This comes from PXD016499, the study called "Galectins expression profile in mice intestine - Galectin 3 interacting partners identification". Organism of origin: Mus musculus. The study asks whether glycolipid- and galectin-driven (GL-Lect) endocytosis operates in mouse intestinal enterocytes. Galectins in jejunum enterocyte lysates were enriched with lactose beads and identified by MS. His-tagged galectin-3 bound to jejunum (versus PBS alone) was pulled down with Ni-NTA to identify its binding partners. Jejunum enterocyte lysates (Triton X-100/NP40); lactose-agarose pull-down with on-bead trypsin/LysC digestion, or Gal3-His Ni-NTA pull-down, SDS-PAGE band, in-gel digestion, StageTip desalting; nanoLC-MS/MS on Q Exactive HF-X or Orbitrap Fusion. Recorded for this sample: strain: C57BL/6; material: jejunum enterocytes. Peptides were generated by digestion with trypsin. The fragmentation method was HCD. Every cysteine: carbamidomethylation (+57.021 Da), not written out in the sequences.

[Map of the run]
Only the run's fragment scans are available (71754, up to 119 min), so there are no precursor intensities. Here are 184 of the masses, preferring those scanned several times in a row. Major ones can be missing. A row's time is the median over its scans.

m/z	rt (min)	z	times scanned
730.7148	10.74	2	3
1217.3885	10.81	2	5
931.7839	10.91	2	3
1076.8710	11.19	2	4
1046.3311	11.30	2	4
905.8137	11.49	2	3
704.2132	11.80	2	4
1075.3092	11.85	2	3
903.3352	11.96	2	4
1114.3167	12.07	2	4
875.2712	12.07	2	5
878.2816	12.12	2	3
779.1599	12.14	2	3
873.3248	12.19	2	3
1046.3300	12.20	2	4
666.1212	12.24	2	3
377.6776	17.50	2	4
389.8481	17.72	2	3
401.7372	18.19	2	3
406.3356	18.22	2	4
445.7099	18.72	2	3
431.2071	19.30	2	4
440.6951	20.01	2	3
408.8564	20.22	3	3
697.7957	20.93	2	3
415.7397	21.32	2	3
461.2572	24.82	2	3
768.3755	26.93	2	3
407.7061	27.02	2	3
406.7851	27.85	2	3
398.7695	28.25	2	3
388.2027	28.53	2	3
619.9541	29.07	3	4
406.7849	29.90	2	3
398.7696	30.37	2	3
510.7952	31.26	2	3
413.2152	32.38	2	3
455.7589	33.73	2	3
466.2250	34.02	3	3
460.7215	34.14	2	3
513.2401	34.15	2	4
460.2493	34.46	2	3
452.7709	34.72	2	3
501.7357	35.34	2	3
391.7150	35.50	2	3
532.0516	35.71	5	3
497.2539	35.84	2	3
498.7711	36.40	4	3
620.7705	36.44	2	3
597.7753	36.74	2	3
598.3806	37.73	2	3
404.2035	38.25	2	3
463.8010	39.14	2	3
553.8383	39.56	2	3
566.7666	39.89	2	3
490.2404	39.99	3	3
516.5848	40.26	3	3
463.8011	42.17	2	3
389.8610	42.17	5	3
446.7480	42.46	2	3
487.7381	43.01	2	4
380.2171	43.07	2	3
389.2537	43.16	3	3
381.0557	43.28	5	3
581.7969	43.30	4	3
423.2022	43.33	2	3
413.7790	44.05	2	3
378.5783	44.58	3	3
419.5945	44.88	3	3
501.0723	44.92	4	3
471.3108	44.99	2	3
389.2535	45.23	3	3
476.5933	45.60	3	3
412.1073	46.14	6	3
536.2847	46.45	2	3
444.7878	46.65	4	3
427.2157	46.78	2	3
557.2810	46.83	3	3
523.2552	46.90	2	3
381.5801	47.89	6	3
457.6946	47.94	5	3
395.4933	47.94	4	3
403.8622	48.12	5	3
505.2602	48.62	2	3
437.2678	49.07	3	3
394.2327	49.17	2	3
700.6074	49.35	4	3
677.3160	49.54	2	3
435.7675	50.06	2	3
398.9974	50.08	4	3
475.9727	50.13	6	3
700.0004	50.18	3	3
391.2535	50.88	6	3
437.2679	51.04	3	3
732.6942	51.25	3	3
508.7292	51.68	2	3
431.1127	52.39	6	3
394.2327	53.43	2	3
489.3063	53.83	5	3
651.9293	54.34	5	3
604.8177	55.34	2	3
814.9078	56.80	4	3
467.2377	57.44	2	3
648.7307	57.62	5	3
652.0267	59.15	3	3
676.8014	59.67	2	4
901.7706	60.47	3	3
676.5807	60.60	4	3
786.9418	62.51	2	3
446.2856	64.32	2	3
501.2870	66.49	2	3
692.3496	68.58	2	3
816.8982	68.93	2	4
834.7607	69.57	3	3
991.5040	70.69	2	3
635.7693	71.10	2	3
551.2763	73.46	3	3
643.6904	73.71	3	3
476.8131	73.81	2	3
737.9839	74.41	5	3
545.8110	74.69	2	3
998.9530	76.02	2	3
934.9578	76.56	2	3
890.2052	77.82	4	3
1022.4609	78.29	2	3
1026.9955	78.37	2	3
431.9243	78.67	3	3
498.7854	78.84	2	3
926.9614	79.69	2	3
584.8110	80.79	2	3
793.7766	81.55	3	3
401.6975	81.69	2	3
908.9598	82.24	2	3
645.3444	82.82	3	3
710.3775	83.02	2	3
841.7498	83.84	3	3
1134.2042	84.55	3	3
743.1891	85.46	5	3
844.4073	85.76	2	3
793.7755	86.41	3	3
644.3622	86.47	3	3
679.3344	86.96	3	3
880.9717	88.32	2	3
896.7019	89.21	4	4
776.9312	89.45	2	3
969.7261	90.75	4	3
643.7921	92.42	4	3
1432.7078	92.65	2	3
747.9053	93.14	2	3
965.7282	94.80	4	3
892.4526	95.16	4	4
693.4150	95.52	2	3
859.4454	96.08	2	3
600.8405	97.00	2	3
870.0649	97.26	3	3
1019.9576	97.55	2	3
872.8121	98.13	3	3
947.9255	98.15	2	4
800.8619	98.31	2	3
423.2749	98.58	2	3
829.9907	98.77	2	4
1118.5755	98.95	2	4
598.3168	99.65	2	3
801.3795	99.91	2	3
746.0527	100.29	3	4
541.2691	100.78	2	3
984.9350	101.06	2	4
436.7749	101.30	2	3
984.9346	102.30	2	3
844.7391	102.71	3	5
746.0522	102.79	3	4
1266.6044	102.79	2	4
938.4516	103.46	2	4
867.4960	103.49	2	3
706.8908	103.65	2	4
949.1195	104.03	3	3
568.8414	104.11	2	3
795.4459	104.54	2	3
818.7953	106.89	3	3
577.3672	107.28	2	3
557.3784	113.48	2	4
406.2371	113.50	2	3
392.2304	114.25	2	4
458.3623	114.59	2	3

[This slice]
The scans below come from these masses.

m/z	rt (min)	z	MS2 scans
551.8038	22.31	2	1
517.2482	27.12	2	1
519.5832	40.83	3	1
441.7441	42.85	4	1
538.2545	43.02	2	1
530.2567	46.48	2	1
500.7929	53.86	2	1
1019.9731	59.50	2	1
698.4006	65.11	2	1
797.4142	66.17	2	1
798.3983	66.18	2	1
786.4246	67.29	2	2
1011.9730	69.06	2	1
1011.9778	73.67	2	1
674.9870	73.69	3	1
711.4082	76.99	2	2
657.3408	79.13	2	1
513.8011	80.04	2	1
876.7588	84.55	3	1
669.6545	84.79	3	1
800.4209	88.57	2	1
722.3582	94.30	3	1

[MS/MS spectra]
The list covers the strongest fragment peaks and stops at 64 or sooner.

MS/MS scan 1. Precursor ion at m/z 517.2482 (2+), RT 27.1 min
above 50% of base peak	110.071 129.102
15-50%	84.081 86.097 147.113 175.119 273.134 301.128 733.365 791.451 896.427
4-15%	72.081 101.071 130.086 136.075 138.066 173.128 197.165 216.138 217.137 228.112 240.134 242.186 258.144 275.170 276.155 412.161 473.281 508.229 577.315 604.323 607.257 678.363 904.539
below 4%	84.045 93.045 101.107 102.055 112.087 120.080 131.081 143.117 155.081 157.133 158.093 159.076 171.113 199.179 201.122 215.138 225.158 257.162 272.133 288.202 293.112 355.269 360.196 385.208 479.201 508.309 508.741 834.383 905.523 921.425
Sequences that fit: {"HYEMLANR": "99%"}
Assigned peaks:
mz,ion
84.045,Imm-E-H2O
86.097,Imm-L/I
102.055,Imm-E
110.071,Imm-H
112.087,Imm-R-NH3
136.075,Imm-Y
158.093,y1-NH3
175.119,y1
272.133,y2-NH3
273.134,a2
293.112,int(YE)
301.128,b2
360.196,y3
412.161,b3-H2O
473.281,y4
604.323,y5
733.365,y6
896.427,y7
Apparently also in the isolation window: KIITSTLEK [z=2] - y1 147.113, b2 242.186, y2 276.155, b3 355.269, y5 577.315, y6 678.363, y7 791.451

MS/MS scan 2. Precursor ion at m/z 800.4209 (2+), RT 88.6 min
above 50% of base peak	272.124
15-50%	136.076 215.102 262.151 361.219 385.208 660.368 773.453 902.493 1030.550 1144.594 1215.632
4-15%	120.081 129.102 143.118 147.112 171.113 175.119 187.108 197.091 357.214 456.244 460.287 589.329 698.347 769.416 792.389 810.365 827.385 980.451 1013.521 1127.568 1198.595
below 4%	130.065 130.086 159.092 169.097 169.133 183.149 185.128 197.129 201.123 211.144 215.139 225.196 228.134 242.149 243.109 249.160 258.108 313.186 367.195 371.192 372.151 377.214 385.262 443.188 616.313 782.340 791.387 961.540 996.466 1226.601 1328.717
Sequences that fit: {"(fo)-SVGLANQELAEVVSR": "75%", "S(fo)VGLANQELAEVVSR": "10%"}
Localization is not certain.
Assigned peaks (top candidate):
mz,ion
143.118,int(GL-CO)
171.113,int(GL)
175.119,y1
185.128,int(LA)
187.108,a2
197.091,b2-H2O
215.102,b2
242.149,int(GLA)
243.109,int(NQ)
258.108,int(QE)
262.151,y2
272.124,b3
357.214,a4
361.219,y3
367.195,b4-H2O
371.192,int(QEL)
372.151,int(NQE)
385.208,b4
443.188,int(ANQE)
456.244,b5
460.287,y4
589.329,y5
660.368,y6
698.347,b7
773.453,y7
810.365,b8-NH3
827.385,b8
902.493,y8
1013.521,y9-NH3
1030.550,y9
1127.568,y10-NH3
1144.594,y10
1198.595,y11-NH3
1215.632,y11
1328.717,y12

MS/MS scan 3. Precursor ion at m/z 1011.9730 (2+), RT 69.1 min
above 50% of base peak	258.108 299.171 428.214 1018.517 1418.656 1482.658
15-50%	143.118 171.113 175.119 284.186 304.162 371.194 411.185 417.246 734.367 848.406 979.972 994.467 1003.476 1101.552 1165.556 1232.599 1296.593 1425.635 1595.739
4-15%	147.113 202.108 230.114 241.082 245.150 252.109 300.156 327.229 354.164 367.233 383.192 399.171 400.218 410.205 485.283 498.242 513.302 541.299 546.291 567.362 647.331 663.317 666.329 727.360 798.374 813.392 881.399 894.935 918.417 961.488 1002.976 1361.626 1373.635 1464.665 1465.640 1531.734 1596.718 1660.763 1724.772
Sequences that fit: {"GIQEIGEMM(ox)GLNSTELER": "98%"}
Assigned peaks:
mz,ion
143.118,a2
171.113,b2
175.119,y1
230.114,int(QE-CO)
258.108,int(QE)
299.171,b3
300.156,int(EIG)
304.162,y2
371.194,int(IQE)
400.218,y3-NH3
410.205,b4-H2O
411.185,b4-NH3
417.246,y3
428.214,b4
513.302,a5
541.299,b5
546.291,y4
647.331,y5
727.360,b7
734.367,y6
798.374,y14²⁺
848.406,y7
918.417,y16-NH3²⁺
961.488,y8
979.972,parent-CH4SO²⁺
1002.976,parent-H2O²⁺
1003.476,parent-H2O²⁺ M+1
1018.517,y9
1101.552,y10-CH4SO
1165.556,y10
1232.599,y11-CH4SO
1296.593,y11
1418.656,y13-CH4SO
1425.635,y12
1465.640,y13-NH3
1482.658,y13
1531.734,y14-CH4SO
1595.739,y14
1724.772,y15

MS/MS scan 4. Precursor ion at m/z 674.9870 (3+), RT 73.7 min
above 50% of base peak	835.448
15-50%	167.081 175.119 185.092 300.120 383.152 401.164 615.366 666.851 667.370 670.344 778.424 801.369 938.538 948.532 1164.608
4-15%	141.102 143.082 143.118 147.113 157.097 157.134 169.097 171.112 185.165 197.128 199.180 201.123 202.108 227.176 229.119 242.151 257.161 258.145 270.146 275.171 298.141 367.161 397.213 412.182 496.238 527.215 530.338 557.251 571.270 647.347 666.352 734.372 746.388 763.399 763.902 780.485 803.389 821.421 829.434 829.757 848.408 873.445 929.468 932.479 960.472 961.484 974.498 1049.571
Sequences that fit: {"GIQEIGEM(ox)MGLNSTELER": "50%", "GIQEIGEMM(ox)GLNSTELER": "40%"}
Localization is not certain.
Assigned peaks (top candidate):
mz,ion
143.118,a2
171.112,b2
175.119,y1
647.347,y5
734.372,y6
848.408,y7
961.484,y8

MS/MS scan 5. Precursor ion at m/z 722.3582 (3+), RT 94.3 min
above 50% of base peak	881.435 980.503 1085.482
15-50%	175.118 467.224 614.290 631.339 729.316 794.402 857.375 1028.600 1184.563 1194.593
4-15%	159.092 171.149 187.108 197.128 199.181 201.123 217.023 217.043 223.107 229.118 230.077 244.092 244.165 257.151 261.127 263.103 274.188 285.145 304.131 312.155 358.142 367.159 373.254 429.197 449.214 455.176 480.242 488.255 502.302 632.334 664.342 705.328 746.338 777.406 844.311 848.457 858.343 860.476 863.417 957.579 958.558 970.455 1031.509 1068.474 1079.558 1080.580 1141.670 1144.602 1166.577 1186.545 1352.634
Sequences that fit: not identified

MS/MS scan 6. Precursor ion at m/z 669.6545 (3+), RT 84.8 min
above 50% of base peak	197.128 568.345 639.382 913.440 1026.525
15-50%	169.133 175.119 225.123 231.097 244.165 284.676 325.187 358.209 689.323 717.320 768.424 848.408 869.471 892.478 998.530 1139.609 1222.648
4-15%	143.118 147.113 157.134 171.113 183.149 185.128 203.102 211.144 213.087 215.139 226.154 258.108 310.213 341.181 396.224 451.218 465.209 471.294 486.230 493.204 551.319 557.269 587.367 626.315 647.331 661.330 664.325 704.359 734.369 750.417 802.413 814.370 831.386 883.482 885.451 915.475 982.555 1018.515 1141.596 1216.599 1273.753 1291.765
Relative to scan 3, the neutral mass is about 15.99 Da lighter. Shared peaks include scan 3's b2, y1, y5, y6, y7 and y9.
Sequences that fit: {"GIQEIGEMMGLNSTELER": "90%"}
Assigned peaks:
mz,ion
143.118,a2
171.113,b2
175.119,y1
647.331,y5
734.369,y6
831.386,y7-NH3
848.408,y7
1018.515,y9

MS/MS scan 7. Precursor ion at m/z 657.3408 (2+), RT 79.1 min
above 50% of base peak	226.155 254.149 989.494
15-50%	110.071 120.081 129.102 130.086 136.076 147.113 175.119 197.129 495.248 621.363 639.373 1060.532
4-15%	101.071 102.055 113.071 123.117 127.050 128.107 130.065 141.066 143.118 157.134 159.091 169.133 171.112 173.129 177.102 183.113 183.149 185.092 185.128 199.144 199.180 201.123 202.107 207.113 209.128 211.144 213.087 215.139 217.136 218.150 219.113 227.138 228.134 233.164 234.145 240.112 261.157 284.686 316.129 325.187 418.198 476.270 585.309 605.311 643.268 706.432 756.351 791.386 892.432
Sequences that fit: {"(+26)-NLAPTWEELSK": "80%"}
Assigned peaks:
mz,ion
102.055,Imm-E
113.071,a1
129.102,y1-H2O
130.086,y1-NH3
141.066,b1
147.113,y1
157.134,int(LA-CO)
159.091,Imm-W
173.129,int(LS-CO)
183.113,int(LS-H2O)
185.128,int(LA)
201.123,int(LS)
226.155,a2
234.145,y2
254.149,b2
316.129,int(WE)
325.187,b3
476.270,y4
495.248,y8²⁺
605.311,y5
643.268,int(PTWEE)
756.351,int(PTWEEL)
791.386,y6
892.432,y7
989.494,y8
1060.532,y9

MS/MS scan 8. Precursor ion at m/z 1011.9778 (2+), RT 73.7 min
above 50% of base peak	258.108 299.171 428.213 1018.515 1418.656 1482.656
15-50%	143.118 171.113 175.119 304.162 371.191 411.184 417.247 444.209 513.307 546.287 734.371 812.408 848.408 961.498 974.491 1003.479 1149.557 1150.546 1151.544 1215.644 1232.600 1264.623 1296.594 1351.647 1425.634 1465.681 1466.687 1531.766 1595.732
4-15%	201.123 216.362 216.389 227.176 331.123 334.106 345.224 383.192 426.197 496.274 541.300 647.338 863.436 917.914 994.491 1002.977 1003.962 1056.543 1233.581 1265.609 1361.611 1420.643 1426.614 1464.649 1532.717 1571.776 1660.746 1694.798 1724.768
The same precursor as scan 3, but 5 min later. A modification may sit on another residue here, which would move the fragments between the two sites. Recurring here: scan 3's y7, y8, y9, y11, y12, y13, y14 and y15.
Sequences that fit: {"GIQEIGEM(ox)MGLNSTELER": "98%"}
Assigned peaks:
mz,ion
143.118,a2
171.113,b2
175.119,y1
258.108,int(QE)
299.171,b3
304.162,y2
334.106,int(GEM(ox))
371.191,int(IQE)
411.184,b4-NH3
417.247,y3
428.213,b4
513.307,a5
541.300,b5
546.287,y4
647.338,y5
734.371,y6
848.408,y7
917.914,y16-H2O²⁺
961.498,y8
1002.977,parent-H2O²⁺
1003.479,parent-H2O²⁺ M+1
1018.515,y9
1149.557,y10
1232.600,y11-CH4SO
1296.594,y11
1418.656,y13-CH4SO
1425.634,y12
1464.649,y13-H2O
1482.656,y13
1595.732,y14
1724.768,y15

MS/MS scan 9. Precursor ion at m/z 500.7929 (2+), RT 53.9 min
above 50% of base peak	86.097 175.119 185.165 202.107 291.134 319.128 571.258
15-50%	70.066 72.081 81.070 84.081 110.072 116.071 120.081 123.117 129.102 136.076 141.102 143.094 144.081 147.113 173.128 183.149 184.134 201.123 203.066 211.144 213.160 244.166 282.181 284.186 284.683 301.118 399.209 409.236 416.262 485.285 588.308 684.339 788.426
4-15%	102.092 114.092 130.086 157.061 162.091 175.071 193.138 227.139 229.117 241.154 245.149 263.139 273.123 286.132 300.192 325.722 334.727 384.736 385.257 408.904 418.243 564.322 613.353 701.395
Sequences that fit: {"VLSIGDGIAR": "99%"}
Assigned peaks:
mz,ion
72.081,Imm-V
86.097,Imm-L/I
175.119,y1
185.165,a2
213.160,b2
282.181,b3-H2O
300.192,b3
416.262,y4
588.308,y6
701.395,y7
788.426,y8

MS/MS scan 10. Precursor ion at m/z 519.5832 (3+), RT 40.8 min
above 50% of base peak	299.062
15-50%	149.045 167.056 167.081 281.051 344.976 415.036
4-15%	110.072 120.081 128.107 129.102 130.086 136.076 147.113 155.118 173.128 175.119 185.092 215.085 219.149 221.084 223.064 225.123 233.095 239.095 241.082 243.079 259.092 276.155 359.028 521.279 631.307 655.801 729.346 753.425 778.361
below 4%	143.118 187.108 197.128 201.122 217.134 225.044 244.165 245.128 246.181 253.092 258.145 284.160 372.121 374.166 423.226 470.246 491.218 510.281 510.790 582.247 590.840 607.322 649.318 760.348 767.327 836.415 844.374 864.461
Sequences that fit: {"VFSLEHDPEEAQR": "90%"}
Assigned peaks:
mz,ion
110.072,Imm-H
120.081,Imm-F
175.119,y1
219.149,a2
491.218,y8²⁺
655.801,y11²⁺
729.346,y6
844.374,y7

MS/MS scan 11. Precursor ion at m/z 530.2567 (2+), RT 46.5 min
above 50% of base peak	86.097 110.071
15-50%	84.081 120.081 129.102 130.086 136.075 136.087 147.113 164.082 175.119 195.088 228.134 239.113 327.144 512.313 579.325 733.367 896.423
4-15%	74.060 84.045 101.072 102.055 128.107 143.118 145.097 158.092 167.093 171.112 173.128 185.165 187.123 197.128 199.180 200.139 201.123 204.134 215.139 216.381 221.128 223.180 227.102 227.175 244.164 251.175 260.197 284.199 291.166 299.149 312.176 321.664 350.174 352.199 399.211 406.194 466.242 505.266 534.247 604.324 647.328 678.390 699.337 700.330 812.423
Relative to scan 1, the neutral mass is about 26.02 Da heavier. Shared peaks include scan 1's y1, y5, y6 and y7. Moved by the same mass: that scan's b2 to 327.144.
Sequences that fit: {"(+26)-HYEMLANR": "85%"}
Assigned peaks:
mz,ion
84.045,Imm-E-H2O
86.097,Imm-L/I
102.055,Imm-E
110.071,Imm-H
136.075,Imm-Y
136.087,a1
158.092,y1-NH3
164.082,b1
175.119,y1
299.149,a2
327.144,b2
604.324,y5
733.367,y6
896.423,y7

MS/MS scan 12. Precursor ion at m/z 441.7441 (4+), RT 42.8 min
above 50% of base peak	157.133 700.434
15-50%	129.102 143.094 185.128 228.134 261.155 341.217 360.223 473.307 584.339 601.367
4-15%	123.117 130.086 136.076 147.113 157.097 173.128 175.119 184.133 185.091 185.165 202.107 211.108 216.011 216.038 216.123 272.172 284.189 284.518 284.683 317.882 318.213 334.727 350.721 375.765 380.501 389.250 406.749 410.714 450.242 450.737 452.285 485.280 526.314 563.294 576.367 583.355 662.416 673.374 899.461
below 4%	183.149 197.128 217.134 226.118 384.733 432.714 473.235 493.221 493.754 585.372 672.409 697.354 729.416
Sequences that fit: {"QRPPTVVSPEFHTLR": "90%"}
Assigned peaks:
mz,ion
175.119,y1
389.250,y3
450.242,y7²⁺
493.754,y8²⁺
526.314,y4
563.294,b5-NH3
673.374,y5
899.461,y7

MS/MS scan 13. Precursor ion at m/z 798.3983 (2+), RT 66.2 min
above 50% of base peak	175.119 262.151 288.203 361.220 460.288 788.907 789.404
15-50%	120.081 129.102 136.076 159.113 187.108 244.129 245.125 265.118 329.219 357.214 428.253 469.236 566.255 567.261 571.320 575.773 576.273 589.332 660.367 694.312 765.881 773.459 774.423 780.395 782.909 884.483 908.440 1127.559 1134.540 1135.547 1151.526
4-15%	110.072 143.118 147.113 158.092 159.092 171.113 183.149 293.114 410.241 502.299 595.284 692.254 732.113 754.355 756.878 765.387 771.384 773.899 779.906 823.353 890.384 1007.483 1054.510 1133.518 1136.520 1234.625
Sequences that fit: {"SVGLANQELAEVVSR, carrying an aluminium ion in place of three protons (+23.958 Da) at an undetermined site": "90%"}
Assigned peaks:
mz,ion
143.118,int(GL-CO)
158.092,y1-NH3
159.113,a2
171.113,int(GL)
175.119,y1
187.108,b2
244.129,b3
245.125,y2-NH3
262.151,y2
329.219,a4
357.214,b4
361.220,y3
410.241,b5-H2O
428.253,b5
460.288,y4
571.320,y5-H2O
575.773,y10-H2O²⁺
576.273,y10-NH3²⁺
589.332,y5
660.367,y6
773.459,y7
789.404,parent-H2O²⁺
823.353,b8
908.440,y8-H2O
1007.483,b10
1054.510,y9
1136.520,b11
1151.526,y10-NH3

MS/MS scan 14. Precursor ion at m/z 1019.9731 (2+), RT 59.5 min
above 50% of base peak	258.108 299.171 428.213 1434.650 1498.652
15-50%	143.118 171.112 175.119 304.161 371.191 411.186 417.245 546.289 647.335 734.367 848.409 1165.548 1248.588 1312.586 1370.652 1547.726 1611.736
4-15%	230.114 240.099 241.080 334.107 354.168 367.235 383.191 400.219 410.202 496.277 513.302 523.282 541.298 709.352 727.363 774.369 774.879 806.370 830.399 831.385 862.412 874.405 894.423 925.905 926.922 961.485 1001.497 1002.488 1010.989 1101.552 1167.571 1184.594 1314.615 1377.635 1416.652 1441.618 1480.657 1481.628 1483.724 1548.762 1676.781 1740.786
Relative to scan 8, this peptide measures about 15.99 Da heavier. Shared peaks include that scan's y1, y2, y3, y4, y5, y6, y7 and y8. Shifted by that mass: that scan's y10 to 1165.548, y11 to 1312.586, y12 to 1441.618, y13 to 1498.652, y14 to 1611.736.
Sequences that fit: {"GIQEIGEM(ox)M(ox)GLNSTELER": "99%"}
Assigned peaks:
mz,ion
143.118,a2
171.112,b2
175.119,y1
230.114,int(QE-CO)
240.099,int(QE-H2O)
258.108,int(QE)
299.171,b3
304.161,y2
334.107,int(GEM(ox))
371.191,int(IQE)
400.219,y3-NH3
410.202,b4-H2O
411.186,b4-NH3
417.245,y3
428.213,b4
513.302,a5
523.282,b5-H2O
541.298,b5
546.289,y4
647.335,y5
709.352,b7-H2O
727.363,b7
734.367,y6
774.369,y14-CH4SO²⁺
806.370,y14²⁺
830.399,y7-H2O
831.385,y7-NH3
848.409,y7
874.405,b8
925.905,y16-H2O²⁺
961.485,y8
1001.497,y9-NH3
1101.552,y10-CH4SO
1165.548,y10
1248.588,y11-CH4SO
1312.586,y11
1377.635,y12-CH4SO
1434.650,y13-CH4SO
1441.618,y12
1481.628,y13-NH3
1498.652,y13
1547.726,y14-CH4SO
1611.736,y14
1676.781,y15-CH4SO
1740.786,y15

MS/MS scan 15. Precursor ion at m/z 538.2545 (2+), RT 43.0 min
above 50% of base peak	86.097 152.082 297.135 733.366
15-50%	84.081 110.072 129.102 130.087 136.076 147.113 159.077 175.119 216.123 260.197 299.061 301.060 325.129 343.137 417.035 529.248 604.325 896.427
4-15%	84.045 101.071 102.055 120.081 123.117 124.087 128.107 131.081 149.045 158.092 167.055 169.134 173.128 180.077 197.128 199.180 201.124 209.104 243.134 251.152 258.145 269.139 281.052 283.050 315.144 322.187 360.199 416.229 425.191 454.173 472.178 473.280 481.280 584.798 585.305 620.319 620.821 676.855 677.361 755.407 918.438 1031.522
Compared with scan 1, this peptide measures about 42.01 Da heavier. Shared peaks include scan 1's y1, y3, y4, y5, y6 and y7. Shifted by that mass: scan 1's b2 to 343.137.
Sequences that fit: {"(ac)-HYEMLANR": "85%"}
Assigned peaks:
mz,ion
84.045,Imm-E-H2O
86.097,Imm-L/I
102.055,Imm-E
110.072,Imm-H
136.076,Imm-Y
152.082,a1
158.092,y1-NH3
175.119,y1
180.077,b1
315.144,a2
325.129,b2-H2O
343.137,b2
360.199,y3
454.173,b3-H2O
472.178,b3
473.280,y4
529.248,parent-H2O²⁺
604.325,y5
733.366,y6
896.427,y7

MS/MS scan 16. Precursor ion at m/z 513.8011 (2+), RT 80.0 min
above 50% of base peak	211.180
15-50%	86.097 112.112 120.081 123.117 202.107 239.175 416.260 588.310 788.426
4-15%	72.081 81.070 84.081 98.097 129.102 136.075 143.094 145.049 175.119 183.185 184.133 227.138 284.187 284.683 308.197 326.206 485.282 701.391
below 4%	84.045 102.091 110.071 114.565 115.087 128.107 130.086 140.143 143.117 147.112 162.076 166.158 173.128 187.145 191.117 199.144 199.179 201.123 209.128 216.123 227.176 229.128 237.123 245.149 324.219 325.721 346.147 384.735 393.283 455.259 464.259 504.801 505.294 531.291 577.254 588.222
Against scan 9, the neutral mass is about 26.02 Da heavier. The peaks in common include scan 9's y1, y4, y6, y7 and y8. Moved by the same mass: that scan's b2 to 239.175, b3 to 326.206.
Sequences that fit: {"(+26)-VLSIGDGIAR": "85%"}
Assigned peaks:
mz,ion
72.081,Imm-V
86.097,Imm-L/I
98.097,a1
173.128,int(LS-CO)
175.119,y1
201.123,int(LS)
211.180,a2
229.128,y2-NH3
239.175,b2
308.197,b3-H2O
326.206,b3
416.260,y4
504.801,parent-H2O²⁺
505.294,parent-NH3²⁺
531.291,y5
588.310,y6
701.391,y7
788.426,y8

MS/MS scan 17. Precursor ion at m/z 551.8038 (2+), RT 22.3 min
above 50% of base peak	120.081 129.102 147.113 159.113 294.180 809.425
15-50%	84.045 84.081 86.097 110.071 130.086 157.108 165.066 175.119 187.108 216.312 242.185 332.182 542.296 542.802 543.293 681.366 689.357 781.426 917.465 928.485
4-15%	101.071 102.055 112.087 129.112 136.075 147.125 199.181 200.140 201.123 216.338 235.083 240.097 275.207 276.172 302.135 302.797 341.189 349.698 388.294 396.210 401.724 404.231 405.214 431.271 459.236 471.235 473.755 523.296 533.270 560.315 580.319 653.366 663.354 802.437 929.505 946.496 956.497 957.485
Sequences that fit: {"RPPTAGTQFK": "99%"}
Assigned peaks:
mz,ion
84.045,Imm-Q-NH3
84.081,Imm-K-NH3
101.071,Imm-Q
112.087,Imm-R-NH3
120.081,Imm-F
129.102,y1-H2O
129.112,a1
130.086,y1-NH3
147.113,y1
276.172,y2-H2O
294.180,y2
332.182,b7-H2O²⁺
341.189,b7²⁺
396.210,b8-H2O²⁺
404.231,y3-H2O
405.214,b8²⁺
473.755,y9²⁺
523.296,b5
542.802,parent-H2O²⁺
543.293,parent-NH3²⁺
580.319,b6
663.354,b7-H2O
681.366,b7
781.426,a8
809.425,b8
928.485,y9-H2O
946.496,y9
956.497,b9
Apparently also in the isolation window: SVDLEEQKR [z=2] - y1 175.119, b2 187.108, b3 302.135, y3 431.271, y4 560.315, y5 689.357, y6 802.437, y7 917.465

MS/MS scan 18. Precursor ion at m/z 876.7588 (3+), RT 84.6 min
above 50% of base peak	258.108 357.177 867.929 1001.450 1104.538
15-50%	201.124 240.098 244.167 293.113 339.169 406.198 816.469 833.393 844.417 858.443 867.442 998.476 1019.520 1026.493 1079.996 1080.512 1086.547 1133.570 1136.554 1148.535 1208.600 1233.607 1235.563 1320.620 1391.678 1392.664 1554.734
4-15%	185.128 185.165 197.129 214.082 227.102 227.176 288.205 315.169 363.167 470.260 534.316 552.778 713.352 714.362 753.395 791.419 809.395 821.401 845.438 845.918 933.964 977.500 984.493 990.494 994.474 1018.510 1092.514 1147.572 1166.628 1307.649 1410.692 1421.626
Sequences that fit: {"(ac)-TNVLYELAQYASEPSEQEHLHK": "85%"}
Assigned peaks:
mz,ion
185.128,int(LA)
227.102,int(EP)
240.098,b2-H2O
258.108,b2
293.113,int(YE)
339.169,b3-H2O
357.177,b3
363.167,int(AQY)
406.198,int(LYE)
470.260,b4
534.316,y4
552.778,y9²⁺
791.419,y6
833.393,y14-NH3²⁺
933.964,y16²⁺
998.476,y17²⁺
1079.996,y18²⁺
1086.547,y9-H2O
1104.538,y9
1136.554,y19²⁺
1233.607,y10
1320.620,y11
1391.678,y12
1554.734,y13

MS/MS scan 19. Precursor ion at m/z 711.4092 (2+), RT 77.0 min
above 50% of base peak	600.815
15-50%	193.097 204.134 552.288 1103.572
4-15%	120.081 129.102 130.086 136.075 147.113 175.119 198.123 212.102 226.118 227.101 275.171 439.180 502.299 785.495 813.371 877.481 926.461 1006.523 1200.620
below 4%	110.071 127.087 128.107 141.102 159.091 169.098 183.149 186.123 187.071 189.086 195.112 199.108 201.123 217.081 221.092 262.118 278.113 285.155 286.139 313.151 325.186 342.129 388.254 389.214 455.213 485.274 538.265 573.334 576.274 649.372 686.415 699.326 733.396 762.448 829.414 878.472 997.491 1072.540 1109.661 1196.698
Sequences that fit: {"(+26)-QASPNIVIALAGNK": "40%"}
Assigned peaks:
mz,ion
127.087,a1
129.102,y1-H2O
130.086,y1-NH3
147.113,y1
198.123,a2
226.118,b2
285.155,a3
313.151,b3
389.214,y4
485.274,y5-NH3
502.299,y5
573.334,y6
686.415,y7
785.495,y8
1109.661,y11
1196.698,y12

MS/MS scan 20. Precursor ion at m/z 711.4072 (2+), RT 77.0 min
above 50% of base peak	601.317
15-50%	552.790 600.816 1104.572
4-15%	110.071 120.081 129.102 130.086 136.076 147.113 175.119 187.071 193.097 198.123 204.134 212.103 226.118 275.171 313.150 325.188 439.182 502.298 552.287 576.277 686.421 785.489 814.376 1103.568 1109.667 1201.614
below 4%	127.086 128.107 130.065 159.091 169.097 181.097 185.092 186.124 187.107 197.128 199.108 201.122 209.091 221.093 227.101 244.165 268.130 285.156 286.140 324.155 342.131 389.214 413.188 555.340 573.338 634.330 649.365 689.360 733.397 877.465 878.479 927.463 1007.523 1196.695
Sequences that fit: {"(+26)-QASPNIVIALAGNK": "85%"}
Assigned peaks:
mz,ion
127.086,a1
129.102,y1-H2O
130.086,y1-NH3
147.113,y1
198.123,a2
209.091,b2-NH3
226.118,b2
285.156,a3
313.150,b3
389.214,y4
502.298,y5
555.340,y11²⁺
573.338,y6
686.421,y7
785.489,y8
1109.667,y11
1196.695,y12

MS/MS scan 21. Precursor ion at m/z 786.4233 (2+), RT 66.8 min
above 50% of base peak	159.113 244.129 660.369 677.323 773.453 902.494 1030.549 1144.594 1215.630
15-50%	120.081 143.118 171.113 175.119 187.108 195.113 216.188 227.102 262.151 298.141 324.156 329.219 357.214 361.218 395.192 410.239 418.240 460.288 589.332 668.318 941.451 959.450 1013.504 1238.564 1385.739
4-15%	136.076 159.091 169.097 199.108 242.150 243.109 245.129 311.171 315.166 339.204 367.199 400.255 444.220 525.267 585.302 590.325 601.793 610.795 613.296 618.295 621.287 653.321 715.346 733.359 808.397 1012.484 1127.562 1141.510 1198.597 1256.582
Against scan 13, the neutral mass is about 23.95 Da lighter. Recurring here: scan 13's b4, y1, y2, y3, y4, y5, y6 and y7. Shifted by that mass: scan 13's y9 to 1030.549.
Sequences that fit: {"SVGLANQELAEVVSR": "99%"}
Assigned peaks:
mz,ion
143.118,int(GL-CO)
159.113,a2
169.097,b2-H2O
171.113,int(GL)
175.119,y1
187.108,b2
242.150,int(GLA)
243.109,int(NQ)
244.129,b3
262.151,y2
329.219,a4
339.204,b4-H2O
357.214,b4
361.218,y3
410.239,b5-H2O
460.288,y4
525.267,b6-NH3
589.332,y5
653.321,b7-NH3
660.369,y6
773.453,y7
902.494,y8
1030.549,y9
1127.562,y10-NH3
1144.594,y10
1198.597,y11-NH3
1215.630,y11
1385.739,y13

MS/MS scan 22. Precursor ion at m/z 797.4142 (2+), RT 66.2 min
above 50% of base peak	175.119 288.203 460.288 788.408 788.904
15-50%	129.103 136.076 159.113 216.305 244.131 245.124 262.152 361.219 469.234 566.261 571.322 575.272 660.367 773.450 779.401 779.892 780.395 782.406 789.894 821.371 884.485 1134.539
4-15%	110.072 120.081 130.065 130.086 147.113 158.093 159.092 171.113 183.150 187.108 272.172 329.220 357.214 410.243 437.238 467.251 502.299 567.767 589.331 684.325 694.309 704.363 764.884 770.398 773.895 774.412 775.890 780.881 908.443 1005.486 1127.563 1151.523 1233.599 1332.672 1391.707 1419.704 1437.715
Against scan 21, the neutral mass is about 21.98 Da heavier. Shared peaks include that scan's b4, y1, y2, y3, y4, y5, y6 and y7.
Sequences that fit: {"SVGLANQELAEVVSR with a sodium ion in place of a proton (+21.982 Da); the site is not settled": "90%"}
Assigned peaks:
mz,ion
158.093,y1-NH3
159.113,a2
171.113,int(GL)
175.119,y1
187.108,b2
244.131,b3
245.124,y2-NH3
262.152,y2
329.220,a4
357.214,b4
361.219,y3
410.243,b5-H2O
460.288,y4
571.322,y5-H2O
575.272,y10-NH3²⁺
589.331,y5
660.367,y6
704.363,y13²⁺
773.450,y7
788.408,parent-H2O²⁺
788.904,parent-NH3²⁺
821.371,b8
1005.486,b10
1134.539,b11
1233.599,b12
1332.672,b13
1391.707,a14
1419.704,b14

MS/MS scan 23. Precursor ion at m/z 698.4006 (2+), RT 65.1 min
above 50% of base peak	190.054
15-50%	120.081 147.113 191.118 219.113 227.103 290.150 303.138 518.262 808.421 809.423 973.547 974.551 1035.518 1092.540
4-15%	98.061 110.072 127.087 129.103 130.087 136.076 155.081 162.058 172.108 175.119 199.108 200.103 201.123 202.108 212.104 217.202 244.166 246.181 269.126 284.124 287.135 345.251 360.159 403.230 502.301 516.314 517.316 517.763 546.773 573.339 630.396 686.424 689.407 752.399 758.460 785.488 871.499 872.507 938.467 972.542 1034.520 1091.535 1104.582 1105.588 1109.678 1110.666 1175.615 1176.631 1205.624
Relative to scan 20, the neutral mass is about 26.01 Da lighter. Recurring here: scan 20's y1, y5, y6, y7, y8 and y11. Shifted by that mass: that scan's b2 to 200.103, b3 to 287.135.
Sequences that fit: {"QASPNIVIALAGNK": "90%"}
Assigned peaks:
mz,ion
129.103,y1-H2O
130.087,y1-NH3
147.113,y1
172.108,a2
200.103,b2
269.126,b3-H2O
287.135,b3
502.301,y5
573.339,y6
686.424,y7
689.407,parent-H2O²⁺
785.488,y8
1109.678,y11

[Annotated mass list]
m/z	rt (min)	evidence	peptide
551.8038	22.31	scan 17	RPPTAGTQFK
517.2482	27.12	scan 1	HYEMLANR
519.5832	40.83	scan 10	VFSLEHDPEEAQR
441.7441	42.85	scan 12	QRPPTVVSPEFHTLR
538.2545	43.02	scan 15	(ac)-HYEMLANR
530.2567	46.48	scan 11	(+26)-HYEMLANR
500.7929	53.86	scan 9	VLSIGDGIAR
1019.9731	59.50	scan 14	GIQEIGEM(ox)M(ox)GLNSTELER
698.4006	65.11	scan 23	QASPNIVIALAGNK
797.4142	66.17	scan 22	SVGLANQELAEVVSR plus a sodium ion in place of a proton (+21.982 Da), site not determined
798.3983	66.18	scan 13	SVGLANQELAEVVSR with an aluminium ion in place of three protons (+23.958 Da) (unlocalised)
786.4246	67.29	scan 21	SVGLANQELAEVVSR
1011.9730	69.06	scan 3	GIQEIGEMM(ox)GLNSTELER
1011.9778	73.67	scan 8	GIQEIGEM(ox)MGLNSTELER
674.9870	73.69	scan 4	GIQEIGEM(ox)MGLNSTELER (site uncertain)
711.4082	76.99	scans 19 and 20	(+26)-QASPNIVIALAGNK
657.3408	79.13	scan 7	(+26)-NLAPTWEELSK (uncertain)
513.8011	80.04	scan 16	(+26)-VLSIGDGIAR
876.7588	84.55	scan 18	(ac)-TNVLYELAQYASEPSEQEHLHK
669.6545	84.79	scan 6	GIQEIGEMMGLNSTELER
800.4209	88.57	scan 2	(fo)-SVGLANQELAEVVSR (site uncertain)
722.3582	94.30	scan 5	not assigned